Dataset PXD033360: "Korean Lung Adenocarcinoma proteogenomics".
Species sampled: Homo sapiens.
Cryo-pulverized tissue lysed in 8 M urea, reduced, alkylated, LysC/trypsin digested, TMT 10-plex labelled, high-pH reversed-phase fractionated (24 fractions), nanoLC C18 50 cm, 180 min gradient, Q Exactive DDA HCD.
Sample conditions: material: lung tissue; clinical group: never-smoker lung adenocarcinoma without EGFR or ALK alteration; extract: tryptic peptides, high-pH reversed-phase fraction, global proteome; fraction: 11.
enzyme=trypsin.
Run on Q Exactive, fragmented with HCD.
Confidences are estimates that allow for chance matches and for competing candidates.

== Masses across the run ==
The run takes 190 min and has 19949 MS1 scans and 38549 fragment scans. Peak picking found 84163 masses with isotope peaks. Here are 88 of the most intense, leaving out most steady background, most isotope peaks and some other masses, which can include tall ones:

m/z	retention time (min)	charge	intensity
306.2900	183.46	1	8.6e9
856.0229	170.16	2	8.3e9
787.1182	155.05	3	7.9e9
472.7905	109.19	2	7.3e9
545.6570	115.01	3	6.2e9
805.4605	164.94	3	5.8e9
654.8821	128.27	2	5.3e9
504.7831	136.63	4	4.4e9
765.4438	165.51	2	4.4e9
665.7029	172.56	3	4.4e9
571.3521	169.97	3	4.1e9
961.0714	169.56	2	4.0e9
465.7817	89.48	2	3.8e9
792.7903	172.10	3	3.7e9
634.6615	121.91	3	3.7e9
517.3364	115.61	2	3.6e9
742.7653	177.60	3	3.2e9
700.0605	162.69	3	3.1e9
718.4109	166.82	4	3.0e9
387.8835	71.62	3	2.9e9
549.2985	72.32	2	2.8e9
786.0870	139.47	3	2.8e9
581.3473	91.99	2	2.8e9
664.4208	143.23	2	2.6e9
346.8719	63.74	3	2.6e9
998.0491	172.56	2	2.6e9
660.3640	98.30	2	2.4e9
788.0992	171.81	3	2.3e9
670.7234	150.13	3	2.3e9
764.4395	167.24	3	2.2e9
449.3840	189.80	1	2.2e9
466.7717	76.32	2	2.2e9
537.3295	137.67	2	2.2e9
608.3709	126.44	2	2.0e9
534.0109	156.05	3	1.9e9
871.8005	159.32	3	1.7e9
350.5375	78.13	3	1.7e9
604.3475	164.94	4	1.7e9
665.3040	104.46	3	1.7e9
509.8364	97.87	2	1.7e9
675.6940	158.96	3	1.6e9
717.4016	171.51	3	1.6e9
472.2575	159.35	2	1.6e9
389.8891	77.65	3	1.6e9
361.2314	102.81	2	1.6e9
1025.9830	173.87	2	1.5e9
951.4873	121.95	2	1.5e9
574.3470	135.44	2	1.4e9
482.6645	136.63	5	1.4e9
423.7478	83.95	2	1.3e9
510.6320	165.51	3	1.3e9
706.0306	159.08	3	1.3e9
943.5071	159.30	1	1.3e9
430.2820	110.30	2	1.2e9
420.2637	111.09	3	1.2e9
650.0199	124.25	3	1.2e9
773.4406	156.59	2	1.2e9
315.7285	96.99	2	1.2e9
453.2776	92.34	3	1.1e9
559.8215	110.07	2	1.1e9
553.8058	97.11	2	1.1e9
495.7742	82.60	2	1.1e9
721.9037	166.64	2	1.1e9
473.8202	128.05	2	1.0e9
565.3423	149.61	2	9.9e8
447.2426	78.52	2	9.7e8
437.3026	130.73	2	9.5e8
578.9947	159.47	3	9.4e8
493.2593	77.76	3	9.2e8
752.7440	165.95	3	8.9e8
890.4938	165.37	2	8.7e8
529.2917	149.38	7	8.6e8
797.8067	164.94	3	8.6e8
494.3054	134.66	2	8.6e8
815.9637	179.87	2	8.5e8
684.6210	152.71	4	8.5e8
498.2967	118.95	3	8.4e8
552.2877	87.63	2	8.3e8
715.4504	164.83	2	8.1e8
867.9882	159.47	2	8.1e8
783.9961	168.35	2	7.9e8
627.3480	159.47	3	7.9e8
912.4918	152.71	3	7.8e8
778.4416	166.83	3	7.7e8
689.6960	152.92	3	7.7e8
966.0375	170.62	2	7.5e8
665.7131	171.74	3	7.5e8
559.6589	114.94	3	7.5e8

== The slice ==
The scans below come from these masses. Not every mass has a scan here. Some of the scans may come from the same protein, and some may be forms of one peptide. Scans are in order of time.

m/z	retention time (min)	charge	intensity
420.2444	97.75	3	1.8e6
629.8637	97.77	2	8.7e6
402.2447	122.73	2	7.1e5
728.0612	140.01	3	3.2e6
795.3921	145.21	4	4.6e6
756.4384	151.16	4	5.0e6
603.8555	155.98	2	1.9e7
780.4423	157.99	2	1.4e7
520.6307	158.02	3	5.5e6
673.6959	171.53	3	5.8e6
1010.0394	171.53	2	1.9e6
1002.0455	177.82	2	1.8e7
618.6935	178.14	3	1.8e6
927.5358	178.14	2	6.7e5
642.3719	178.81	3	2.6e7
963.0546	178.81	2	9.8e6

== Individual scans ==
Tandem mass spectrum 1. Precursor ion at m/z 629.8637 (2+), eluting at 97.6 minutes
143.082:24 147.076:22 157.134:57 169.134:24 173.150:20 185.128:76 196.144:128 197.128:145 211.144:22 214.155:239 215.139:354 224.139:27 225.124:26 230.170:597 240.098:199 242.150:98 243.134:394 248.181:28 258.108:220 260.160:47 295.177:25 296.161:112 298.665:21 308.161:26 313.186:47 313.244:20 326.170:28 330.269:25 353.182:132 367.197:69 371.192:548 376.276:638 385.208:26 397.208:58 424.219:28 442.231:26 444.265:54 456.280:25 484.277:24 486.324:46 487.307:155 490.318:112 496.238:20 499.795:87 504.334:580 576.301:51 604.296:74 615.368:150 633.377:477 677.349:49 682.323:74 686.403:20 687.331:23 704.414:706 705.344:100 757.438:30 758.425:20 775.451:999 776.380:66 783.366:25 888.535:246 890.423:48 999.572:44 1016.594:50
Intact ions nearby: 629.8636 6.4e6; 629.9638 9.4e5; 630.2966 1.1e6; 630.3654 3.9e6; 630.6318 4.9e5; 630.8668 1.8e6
Top hit: LEQIAAEQK[TMT6plex]
Confidence: near certain, 99%
From: RNA-binding protein Raly (RALY, Q9UKM9)
Fragment assignments: 143.082 [internal-AA]; 157.134 [internal-IA-CO]; 185.128 [internal-IA]; 214.155 [internal-QI-CO]; 215.139 [a2+]; 225.124 [b2-H2O+]; 230.170 [tag ion]; 240.098 [internal-EQ-H2O]; 242.150 [internal-QI]; 243.134 [b2+]; 258.108 [internal-EQ]; 313.186 [internal-QIA]; 353.182 [b3-H2O+]; 371.192 [b3+]; 376.276 [y1+]; 385.208 [internal-IAAE]; 442.231 [internal-EQIA]; 456.280 [a4+]; 484.277 [b4+]; 486.324 [y2-H2O+]; 487.307 [y2-NH3+]; 499.795 [y7-H2O++]; 504.334 [y2+]; 615.368 [y3-H2O+]; 633.377 [y3+]; 686.403 [y4-H2O+]; 704.414 [y4+]; 757.438 [y5-H2O+]; 758.425 [y5-NH3+]; 775.451 [y5+]; 888.535 [y6+]; 999.572 [y7-NH3+]; 1016.594 [y7+]

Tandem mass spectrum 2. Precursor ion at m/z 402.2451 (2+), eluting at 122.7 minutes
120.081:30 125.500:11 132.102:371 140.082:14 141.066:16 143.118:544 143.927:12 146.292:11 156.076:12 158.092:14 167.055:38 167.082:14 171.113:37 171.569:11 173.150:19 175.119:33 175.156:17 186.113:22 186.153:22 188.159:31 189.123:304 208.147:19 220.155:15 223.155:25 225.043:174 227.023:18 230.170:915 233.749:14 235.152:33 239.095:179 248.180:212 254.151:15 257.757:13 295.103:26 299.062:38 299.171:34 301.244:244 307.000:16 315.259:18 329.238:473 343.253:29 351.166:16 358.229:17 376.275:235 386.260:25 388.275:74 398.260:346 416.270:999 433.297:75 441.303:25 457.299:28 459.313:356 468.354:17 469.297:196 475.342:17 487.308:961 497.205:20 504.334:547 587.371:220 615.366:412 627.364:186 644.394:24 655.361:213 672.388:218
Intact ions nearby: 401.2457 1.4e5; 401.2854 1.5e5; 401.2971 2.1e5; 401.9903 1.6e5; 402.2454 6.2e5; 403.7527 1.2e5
Top hit: not identified

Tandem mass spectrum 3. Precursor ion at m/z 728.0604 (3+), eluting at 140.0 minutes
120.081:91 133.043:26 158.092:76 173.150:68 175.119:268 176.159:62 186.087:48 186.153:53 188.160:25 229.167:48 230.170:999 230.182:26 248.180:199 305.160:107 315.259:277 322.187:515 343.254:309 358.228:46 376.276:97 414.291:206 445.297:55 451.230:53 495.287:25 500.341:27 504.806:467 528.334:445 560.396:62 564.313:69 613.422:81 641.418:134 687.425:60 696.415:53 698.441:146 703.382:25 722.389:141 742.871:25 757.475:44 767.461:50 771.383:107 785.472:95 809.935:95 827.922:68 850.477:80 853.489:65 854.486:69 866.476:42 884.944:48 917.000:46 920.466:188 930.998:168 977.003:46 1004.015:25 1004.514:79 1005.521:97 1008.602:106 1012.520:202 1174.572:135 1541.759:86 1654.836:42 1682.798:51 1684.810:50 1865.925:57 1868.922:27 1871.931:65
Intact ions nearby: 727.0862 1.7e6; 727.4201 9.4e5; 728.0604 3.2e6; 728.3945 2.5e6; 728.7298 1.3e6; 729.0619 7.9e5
Top hit: [TMT6plex]-IANLGSC[Carbamidomethyl]NDSK[TMT6plex]LEFR
Confidence: near certain, 99%
From: Protein S100-A14 (S100A14, Q9HCY8)
Fragment assignments: 120.081 [imm F]; 133.043 [imm C(cam)]; 158.092 [y1-NH3+]; 175.119 [y1+]; 186.087 [internal-AN]; 230.170 [tag ion]; 305.160 [y2-NH3+]; 315.259 [a1+]; 322.187 [y2+]; 343.254 [b1+]; 414.291 [b2+]; 445.297 [internal-SK[TMT6plex]]; 451.230 [y3+]; 500.341 [a3+]; 504.806 [y6++]; 528.334 [b3+]; 564.313 [y4+]; 613.422 [a4+]; 641.418 [b4+]; 687.425 [internal-SK[TMT6plex]LE]; 698.441 [b5+]; 722.389 [parent-NH3+++]; 742.871 [y10++]; 757.475 [a6+]; 767.461 [b6-H2O+]; 771.383 [y11++]; 785.472 [b6+]; 809.935 [b11++]; 827.922 [y12++]; 866.476 [b12++]; 884.944 [y13++]; 920.466 [y14++]; 930.998 [b13++]; 1008.602 [y6+]; 1174.572 [b9+]; 1541.759 [y11+]; 1654.836 [y12+]

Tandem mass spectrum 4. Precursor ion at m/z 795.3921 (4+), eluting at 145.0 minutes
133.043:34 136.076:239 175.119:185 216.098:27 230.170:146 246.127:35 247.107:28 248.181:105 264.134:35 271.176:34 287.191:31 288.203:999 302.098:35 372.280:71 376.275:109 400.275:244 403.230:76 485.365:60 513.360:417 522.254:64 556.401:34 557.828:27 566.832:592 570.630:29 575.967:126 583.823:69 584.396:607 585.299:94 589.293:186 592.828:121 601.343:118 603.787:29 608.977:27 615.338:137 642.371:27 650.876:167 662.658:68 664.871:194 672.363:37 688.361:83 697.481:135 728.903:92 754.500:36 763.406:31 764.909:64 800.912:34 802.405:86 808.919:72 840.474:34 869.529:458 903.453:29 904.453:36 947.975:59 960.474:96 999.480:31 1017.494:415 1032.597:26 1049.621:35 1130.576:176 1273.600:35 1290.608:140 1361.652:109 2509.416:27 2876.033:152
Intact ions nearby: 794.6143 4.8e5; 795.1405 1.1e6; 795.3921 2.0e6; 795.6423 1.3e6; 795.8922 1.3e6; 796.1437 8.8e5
Top hit: [TMT6plex]-GLLALGDYM[Oxidation]NVQC[Carbamidomethyl]HAC[Carbamidomethyl]IGGTNVGEDIR
Confidence: very likely, 90%
From: Eukaryotic initiation factor 4A-III (EIF4A3, P38919)
Fragment assignments: 133.043 [imm C(cam)]; 136.076 [imm Y]; 175.119 [y1+]; 216.098 [internal-TN]; 230.170 [tag ion]; 271.176 [y2-NH3+]; 287.191 [b1+]; 288.203 [y2+]; 302.098 [internal-GED]; 372.280 [a2+]; 400.275 [b2+]; 403.230 [y3+]; 485.365 [a3+]; 513.360 [b3+]; 556.401 [a4+]; 584.396 [b4+]; 589.293 [y5+]; 688.361 [y6+]; 697.481 [b5+]; 754.500 [b6+]; 802.405 [y7+]; 869.529 [b7+]; 903.453 [y8+]; 960.474 [y9+]; 999.480 [y10-H2O+]; 1017.494 [y10+]; 1032.597 [b8+]; 1130.576 [y11+]; 1290.608 [y12+]; 1361.652 [y13+]

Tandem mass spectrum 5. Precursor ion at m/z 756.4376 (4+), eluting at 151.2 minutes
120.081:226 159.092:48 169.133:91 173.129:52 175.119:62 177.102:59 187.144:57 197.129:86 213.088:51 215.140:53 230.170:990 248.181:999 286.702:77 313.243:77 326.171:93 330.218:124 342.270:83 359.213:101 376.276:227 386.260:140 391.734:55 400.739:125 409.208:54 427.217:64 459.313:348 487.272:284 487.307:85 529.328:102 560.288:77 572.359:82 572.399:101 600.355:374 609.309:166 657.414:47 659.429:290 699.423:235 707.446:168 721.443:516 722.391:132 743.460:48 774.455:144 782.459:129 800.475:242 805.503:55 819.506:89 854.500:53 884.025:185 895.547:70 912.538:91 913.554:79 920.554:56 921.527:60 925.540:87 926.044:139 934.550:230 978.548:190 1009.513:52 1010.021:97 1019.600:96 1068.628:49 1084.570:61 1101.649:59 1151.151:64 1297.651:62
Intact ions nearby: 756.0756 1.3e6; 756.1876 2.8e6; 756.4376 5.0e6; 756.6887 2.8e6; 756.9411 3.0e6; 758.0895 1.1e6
Top hit: [TMT6plex]-EQIVTIGNK[TMT6plex]PVETIGFDSIM[Oxidation]K[TMT6plex]
Confidence: very likely, 90%
From: Tubulin-specific chaperone E (TBCE, Q15813)
Fragment assignments: 120.081 [imm F]; 230.170 [tag ion]; 326.171 [internal-PVE]; 359.213 [b1+]; 376.276 [y1+]; 427.217 [internal-PVET]; 459.313 [y2-CH4SO+]; 487.272 [b2+]; 529.328 [internal-GNK[TMT6plex]]; 572.359 [a3+]; 572.399 [y3-CH4SO+]; 600.355 [b3+]; 659.429 [y4-CH4SO+]; 699.423 [b4+]; 721.443 [b9++]; 774.455 [y5-CH4SO+]; 782.459 [b5-H2O+]; 800.475 [b5+]; 819.506 [b11++]; 884.025 [b12++]; 895.547 [b6-H2O+]; 913.554 [b6+]; 921.527 [y6-CH4SO+]; 925.540 [b13-H2O++]; 926.044 [b13-H2O++ 13C]; 934.550 [b13++]; 978.548 [y7-CH4SO+]; 1019.600 [b15++]

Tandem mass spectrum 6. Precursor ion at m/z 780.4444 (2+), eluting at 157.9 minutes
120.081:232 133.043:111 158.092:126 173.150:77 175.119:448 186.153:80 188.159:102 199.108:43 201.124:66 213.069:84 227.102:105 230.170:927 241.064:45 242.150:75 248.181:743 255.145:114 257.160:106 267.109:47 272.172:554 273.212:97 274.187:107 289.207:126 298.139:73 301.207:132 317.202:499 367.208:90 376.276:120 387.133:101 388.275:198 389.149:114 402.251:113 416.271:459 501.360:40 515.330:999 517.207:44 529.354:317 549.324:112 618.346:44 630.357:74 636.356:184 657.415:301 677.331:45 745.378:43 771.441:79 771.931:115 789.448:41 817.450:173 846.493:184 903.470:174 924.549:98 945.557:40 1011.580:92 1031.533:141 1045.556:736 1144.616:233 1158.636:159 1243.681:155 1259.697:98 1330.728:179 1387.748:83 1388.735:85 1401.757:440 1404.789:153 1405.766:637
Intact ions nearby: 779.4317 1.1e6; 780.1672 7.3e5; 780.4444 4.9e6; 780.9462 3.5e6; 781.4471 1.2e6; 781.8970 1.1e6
Top hit: [TMT6plex]-SVLQC[Carbamidomethyl]LDIQVR
Confidence: near certain, 99%
From: Eukaryotic initiation factor 4A-III (EIF4A3, P38919)
Fragment assignments: 133.043 [imm C(cam)]; 158.092 [y1-NH3+]; 175.119 [y1+]; 230.170 [tag ion]; 242.150 [internal-LQ]; 257.160 [y2-NH3+]; 274.187 [y2+]; 289.207 [a1+]; 317.202 [b1+]; 388.275 [a2+]; 389.149 [internal-C[Carbamidomethyl]LD]; 402.251 [y3+]; 416.271 [b2+]; 501.360 [a3+]; 515.330 [y4+]; 517.207 [internal-QC[Carbamidomethyl]LD]; 529.354 [b3+]; 630.357 [y5+]; 657.415 [b4+]; 771.441 [parent-H2O++]; 771.931 [parent-NH3++]; 789.448 [a5+]; 817.450 [b5+]; 903.470 [y7+]; 1031.533 [y8+]; 1045.556 [b7+]; 1144.616 [y9+]; 1158.636 [b8+]; 1243.681 [y10+]

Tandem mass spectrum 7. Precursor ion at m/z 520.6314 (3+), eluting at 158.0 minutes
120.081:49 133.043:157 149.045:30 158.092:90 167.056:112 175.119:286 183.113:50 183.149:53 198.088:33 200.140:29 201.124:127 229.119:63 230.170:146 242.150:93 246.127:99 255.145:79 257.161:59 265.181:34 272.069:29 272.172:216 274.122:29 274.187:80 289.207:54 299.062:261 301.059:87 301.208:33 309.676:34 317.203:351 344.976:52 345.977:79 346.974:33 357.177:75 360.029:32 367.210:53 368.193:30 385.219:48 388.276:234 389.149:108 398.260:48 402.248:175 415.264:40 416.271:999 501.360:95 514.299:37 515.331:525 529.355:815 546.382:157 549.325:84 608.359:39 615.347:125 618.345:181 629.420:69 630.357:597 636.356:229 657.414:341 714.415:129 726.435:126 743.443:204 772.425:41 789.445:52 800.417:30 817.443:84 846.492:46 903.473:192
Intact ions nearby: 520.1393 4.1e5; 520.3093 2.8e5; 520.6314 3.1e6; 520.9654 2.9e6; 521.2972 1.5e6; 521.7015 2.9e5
Same neutral mass as scan 6, at another charge and at about the same time. Shared peaks include scan 6's b4+, b5+, y1+, y2+, y3+, y4+, y5+ and y7+.
Top hit: [TMT6plex]-SVLQC[Carbamidomethyl]LDIQVR
Confidence: near certain, 99%
From: Eukaryotic initiation factor 4A-III (EIF4A3, P38919)
Fragment assignments: 133.043 [imm C(cam)]; 158.092 [y1-NH3+]; 175.119 [y1+]; 201.124 [internal-LD-CO]; 229.119 [internal-LD]; 230.170 [tag ion]; 242.150 [internal-LQ]; 246.127 [internal-C[Carbamidomethyl]L-CO]; 257.161 [y2-NH3+]; 274.122 [internal-C[Carbamidomethyl]L]; 274.187 [y2+]; 289.207 [a1+]; 317.203 [b1+]; 357.177 [internal-DIQ]; 385.219 [y3-NH3+]; 388.276 [a2+]; 389.149 [internal-C[Carbamidomethyl]LD]; 398.260 [b2-H2O+]; 402.248 [y3+]; 416.271 [b2+]; 501.360 [a3+]; 515.331 [y4+]; 529.355 [b3+]; 629.420 [a4+]; 630.357 [y5+]; 657.414 [b4+]; 743.443 [y6+]; 789.445 [a5+]; 800.417 [b5-NH3+]; 817.443 [b5+]; 903.473 [y7+]

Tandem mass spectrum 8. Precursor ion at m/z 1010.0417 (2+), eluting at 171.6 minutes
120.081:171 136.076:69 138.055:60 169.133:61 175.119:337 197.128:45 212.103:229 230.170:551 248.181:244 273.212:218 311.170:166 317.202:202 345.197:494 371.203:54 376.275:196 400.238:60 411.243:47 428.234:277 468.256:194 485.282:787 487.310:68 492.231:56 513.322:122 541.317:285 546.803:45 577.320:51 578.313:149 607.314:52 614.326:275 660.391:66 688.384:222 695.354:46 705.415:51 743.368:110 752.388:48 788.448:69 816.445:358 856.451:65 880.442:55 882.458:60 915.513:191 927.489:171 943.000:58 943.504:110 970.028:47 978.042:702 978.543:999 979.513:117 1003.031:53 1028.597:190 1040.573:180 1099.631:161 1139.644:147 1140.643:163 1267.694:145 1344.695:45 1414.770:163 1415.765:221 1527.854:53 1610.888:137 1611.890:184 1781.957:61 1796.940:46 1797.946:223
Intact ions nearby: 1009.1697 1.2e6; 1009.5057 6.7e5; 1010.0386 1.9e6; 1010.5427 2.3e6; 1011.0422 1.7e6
Top hit: [TMT6plex]-DM[Oxidation]LFQVLALEEPNVR
Confidence: near certain, 99%
From: Sepiapterin reductase (SPR, P35270)
Fragment assignments: 120.081 [imm F]; 175.119 [y1+]; 230.170 [tag ion]; 311.170 [internal-PNV]; 317.202 [a1+]; 345.197 [b1+]; 371.203 [y3-NH3+]; 428.234 [b2-CH4SO+]; 468.256 [y4-NH3+]; 485.282 [y4+]; 492.231 [b2+]; 541.317 [b3-CH4SO+]; 577.320 [a3+]; 614.326 [y5+]; 688.384 [b4-CH4SO+]; 743.368 [y6+]; 752.388 [b4+]; 816.445 [b5-CH4SO+]; 856.451 [y7+]; 880.442 [b5+]; 915.513 [b6-CH4SO+]; 927.489 [y8+]; 978.042 [parent-CH4SO++]; 978.543 [parent-CH4SO++ 13C]; 979.513 [b6+]; 1028.597 [b7-CH4SO+]; 1040.573 [y9+]; 1099.631 [b8-CH4SO+]; 1139.644 [y10+]; 1140.643 [y10+ 13C]; 1267.694 [y11+]; 1414.770 [y12+]; 1415.765 [y12+ 13C]; 1527.854 [y13+]; 1610.888 [y14-CH4SO+]; 1611.890 [y14-CH4SO+ 13C]

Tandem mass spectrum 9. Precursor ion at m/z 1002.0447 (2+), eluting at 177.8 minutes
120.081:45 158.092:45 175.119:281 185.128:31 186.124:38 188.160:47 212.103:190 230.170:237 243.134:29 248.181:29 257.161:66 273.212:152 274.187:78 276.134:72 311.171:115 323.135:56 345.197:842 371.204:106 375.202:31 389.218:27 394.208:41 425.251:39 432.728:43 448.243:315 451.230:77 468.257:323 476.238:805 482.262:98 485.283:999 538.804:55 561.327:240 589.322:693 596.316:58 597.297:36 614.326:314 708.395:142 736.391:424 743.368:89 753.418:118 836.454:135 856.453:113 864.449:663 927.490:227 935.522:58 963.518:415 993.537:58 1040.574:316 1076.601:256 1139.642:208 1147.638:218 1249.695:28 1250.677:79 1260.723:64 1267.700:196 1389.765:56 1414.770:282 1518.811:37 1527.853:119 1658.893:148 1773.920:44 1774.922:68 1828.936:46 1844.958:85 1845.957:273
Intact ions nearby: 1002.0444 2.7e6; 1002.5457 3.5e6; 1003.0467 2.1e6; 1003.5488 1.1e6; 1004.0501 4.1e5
Compared with scan 8, this peptide measures about 15.99 Da lighter. Recurring here: scan 8's y6+, y7+, y8+, y9+, y10+, y11+, y12+ and y13+. Moved by the same mass: scan 8's b2+ to 476.238, b4+ to 736.391, b5+ to 864.449, b6+ to 963.518.
Top hit: [TMT6plex]-DMLFQVLALEEPNVR
Confidence: near certain, 99%
From: Sepiapterin reductase (SPR, P35270)
Fragment assignments: 120.081 [imm F]; 158.092 [y1-NH3+]; 175.119 [y1+]; 185.128 [internal-LA]; 212.103 [internal-PN]; 230.170 [tag ion]; 243.134 [internal-LE]; 257.161 [y2-NH3+]; 274.187 [y2+]; 276.134 [internal-FQ]; 311.171 [internal-PNV]; 345.197 [b1+]; 371.204 [y3-NH3+]; 375.202 [internal-FQV]; 389.218 [internal-LFQ]; 448.243 [a2+]; 468.257 [y4-NH3+]; 476.238 [b2+]; 485.283 [y4+]; 561.327 [a3+]; 589.322 [b3+]; 596.316 [y5-H2O+]; 597.297 [y5-NH3+]; 614.326 [y5+]; 708.395 [a4+]; 736.391 [b4+]; 743.368 [y6+]; 836.454 [a5+]; 856.453 [y7+]; 864.449 [b5+]; 927.490 [y8+]; 935.522 [a6+]; 963.518 [b6+]; 993.537 [parent-NH3++]; 1040.574 [y9+]; 1076.601 [b7+]; 1139.642 [y10+]; 1147.638 [b8+]; 1249.695 [y11-H2O+]; 1250.677 [y11-NH3+]; 1260.723 [b9+]; 1267.700 [y11+]; 1389.765 [b10+]; 1414.770 [y12+]; 1518.811 [b11+]; 1527.853 [y13+]; 1658.893 [y14+]

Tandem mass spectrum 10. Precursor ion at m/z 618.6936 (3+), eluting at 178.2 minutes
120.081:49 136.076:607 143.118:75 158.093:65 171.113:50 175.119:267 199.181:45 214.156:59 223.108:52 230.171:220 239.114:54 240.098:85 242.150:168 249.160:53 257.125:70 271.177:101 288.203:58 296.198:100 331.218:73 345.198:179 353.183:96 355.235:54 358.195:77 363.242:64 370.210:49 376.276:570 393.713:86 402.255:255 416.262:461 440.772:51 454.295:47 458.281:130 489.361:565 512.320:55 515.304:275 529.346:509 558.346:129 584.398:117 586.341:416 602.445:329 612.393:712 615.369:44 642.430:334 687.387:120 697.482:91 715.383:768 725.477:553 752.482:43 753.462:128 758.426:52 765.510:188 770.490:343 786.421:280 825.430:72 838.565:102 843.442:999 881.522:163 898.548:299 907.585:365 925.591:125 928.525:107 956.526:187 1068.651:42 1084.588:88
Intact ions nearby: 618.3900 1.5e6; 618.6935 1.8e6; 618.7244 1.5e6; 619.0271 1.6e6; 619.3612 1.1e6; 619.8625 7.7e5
Top hit: [TMT6plex]-DLGAEAGLQQLLGALR
Confidence: near certain, 99%
From: Sepiapterin reductase (SPR, P35270)
Fragment assignments: 143.118 [internal-LG-CO]; 158.093 [y1-NH3+]; 171.113 [internal-LG]; 175.119 [y1+]; 214.156 [internal-LQ-CO]; 230.171 [tag ion]; 242.150 [internal-LQ]; 257.125 [internal-QQ]; 271.177 [y2-NH3+]; 288.203 [y2+]; 345.198 [b1+]; 355.235 [internal-QLL]; 370.210 [internal-LQQ]; 416.262 [y4+]; 458.281 [b2+]; 512.320 [y5-NH3+]; 515.304 [b3+]; 529.346 [y5+]; 558.346 [a4+]; 586.341 [b4+]; 642.430 [y6+]; 687.387 [a5+]; 715.383 [b5+]; 753.462 [y7-NH3+]; 758.426 [a6+]; 770.490 [y7+]; 786.421 [b6+]; 825.430 [b7-H2O+]; 843.442 [b7+]; 881.522 [y8-NH3+]; 898.548 [y8+]; 928.525 [a8+]; 956.526 [b8+]; 1068.651 [y10+]; 1084.588 [b9+]

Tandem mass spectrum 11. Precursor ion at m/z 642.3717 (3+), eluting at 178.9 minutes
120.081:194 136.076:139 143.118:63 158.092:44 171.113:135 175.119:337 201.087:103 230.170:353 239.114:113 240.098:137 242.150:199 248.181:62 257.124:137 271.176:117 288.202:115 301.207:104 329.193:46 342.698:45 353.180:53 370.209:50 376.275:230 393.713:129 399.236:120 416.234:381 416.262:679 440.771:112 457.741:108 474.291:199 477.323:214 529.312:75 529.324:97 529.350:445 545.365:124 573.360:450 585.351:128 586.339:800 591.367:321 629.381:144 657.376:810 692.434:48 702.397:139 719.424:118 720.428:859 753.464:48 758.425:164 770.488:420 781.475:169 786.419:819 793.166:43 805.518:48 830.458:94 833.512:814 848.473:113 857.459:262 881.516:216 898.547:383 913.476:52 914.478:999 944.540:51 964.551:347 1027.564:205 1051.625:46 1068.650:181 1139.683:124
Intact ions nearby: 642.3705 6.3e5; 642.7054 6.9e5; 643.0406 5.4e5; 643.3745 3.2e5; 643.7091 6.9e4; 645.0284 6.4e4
Against scan 10, the neutral mass is about 71.03 Da heavier. Recurring here: scan 10's y1+, y2+, y4+, y5+, y7+, y8+ and y10+. Moved by the same mass: that scan's b1+ to 416.234 (b2+ here), b3+ to 586.339 (b4+ here), b4+ to 657.376 (b5+ here), b5+ to 786.419 (b6+ here), b6+ to 857.459 (b7+ here).
Top hit: [TMT6plex]-ADLGAEAGLQQLLGALR
Confidence: near certain, 99%
From: Sepiapterin reductase (SPR, P35270)
Fragment assignments: 143.118 [internal-LG-CO]; 158.092 [y1-NH3+]; 171.113 [internal-LG]; 175.119 [y1+]; 201.087 [internal-AE]; 230.170 [tag ion]; 242.150 [internal-LQ]; 257.124 [internal-QQ]; 271.176 [y2-NH3+]; 288.202 [y2+]; 301.207 [b1+]; 370.209 [internal-LQQ]; 399.236 [y4-NH3+]; 416.234 [b2+]; 416.262 [y4+]; 529.350 [y5+]; 586.339 [b4+]; 629.381 [a5+]; 657.376 [b5+]; 753.464 [y7-NH3+]; 758.425 [a6+]; 770.488 [y7+]; 786.419 [b6+]; 857.459 [b7+]; 881.516 [y8-NH3+]; 898.547 [y8+]; 914.478 [b8+]; 1027.564 [b9+]; 1051.625 [y10-NH3+]; 1068.650 [y10+]; 1139.683 [y11+]

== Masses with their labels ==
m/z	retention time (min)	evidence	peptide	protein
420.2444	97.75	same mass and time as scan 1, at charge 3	LEQIAAEQK[TMT6plex]	RALY
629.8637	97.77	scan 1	LEQIAAEQK[TMT6plex]	RALY
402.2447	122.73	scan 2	unassigned	-
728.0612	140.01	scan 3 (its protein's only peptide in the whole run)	[TMT6plex]-IANLGSC[Carbamidomethyl]NDSK[TMT6plex]LEFR	S100A14 (rests on one peptide)
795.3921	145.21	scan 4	[TMT6plex]-GLLALGDYM[Oxidation]NVQC[Carbamidomethyl]HAC[Carbamidomethyl]IGGTNVGEDIR	EIF4A3
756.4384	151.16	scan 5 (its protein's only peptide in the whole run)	[TMT6plex]-EQIVTIGNK[TMT6plex]PVETIGFDSIM[Oxidation]K[TMT6plex]	TBCE (rests on one peptide)
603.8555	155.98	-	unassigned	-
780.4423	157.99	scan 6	[TMT6plex]-SVLQC[Carbamidomethyl]LDIQVR	EIF4A3
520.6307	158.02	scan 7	[TMT6plex]-SVLQC[Carbamidomethyl]LDIQVR	EIF4A3
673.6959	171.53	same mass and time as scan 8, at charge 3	[TMT6plex]-DM[Oxidation]LFQVLALEEPNVR	SPR
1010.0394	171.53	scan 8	[TMT6plex]-DM[Oxidation]LFQVLALEEPNVR	SPR
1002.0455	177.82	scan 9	[TMT6plex]-DMLFQVLALEEPNVR	SPR
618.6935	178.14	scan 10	[TMT6plex]-DLGAEAGLQQLLGALR	SPR
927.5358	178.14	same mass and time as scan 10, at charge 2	[TMT6plex]-DLGAEAGLQQLLGALR	SPR
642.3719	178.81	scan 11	[TMT6plex]-ADLGAEAGLQQLLGALR	SPR
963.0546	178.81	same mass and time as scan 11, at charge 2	[TMT6plex]-ADLGAEAGLQQLLGALR	SPR

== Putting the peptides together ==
- Scans 4, 6 and 7: 2 peptides of Eukaryotic initiation factor 4A-III (EIF4A3, P38919). These scans cover residues 95-105 and 125-151 of its 411 residues.
- Scans 8, 9, 10 and 11: 3 peptides of Sepiapterin reductase (SPR, P35270). These scans cover residues 68-84 and 178-192 of its 261 residues.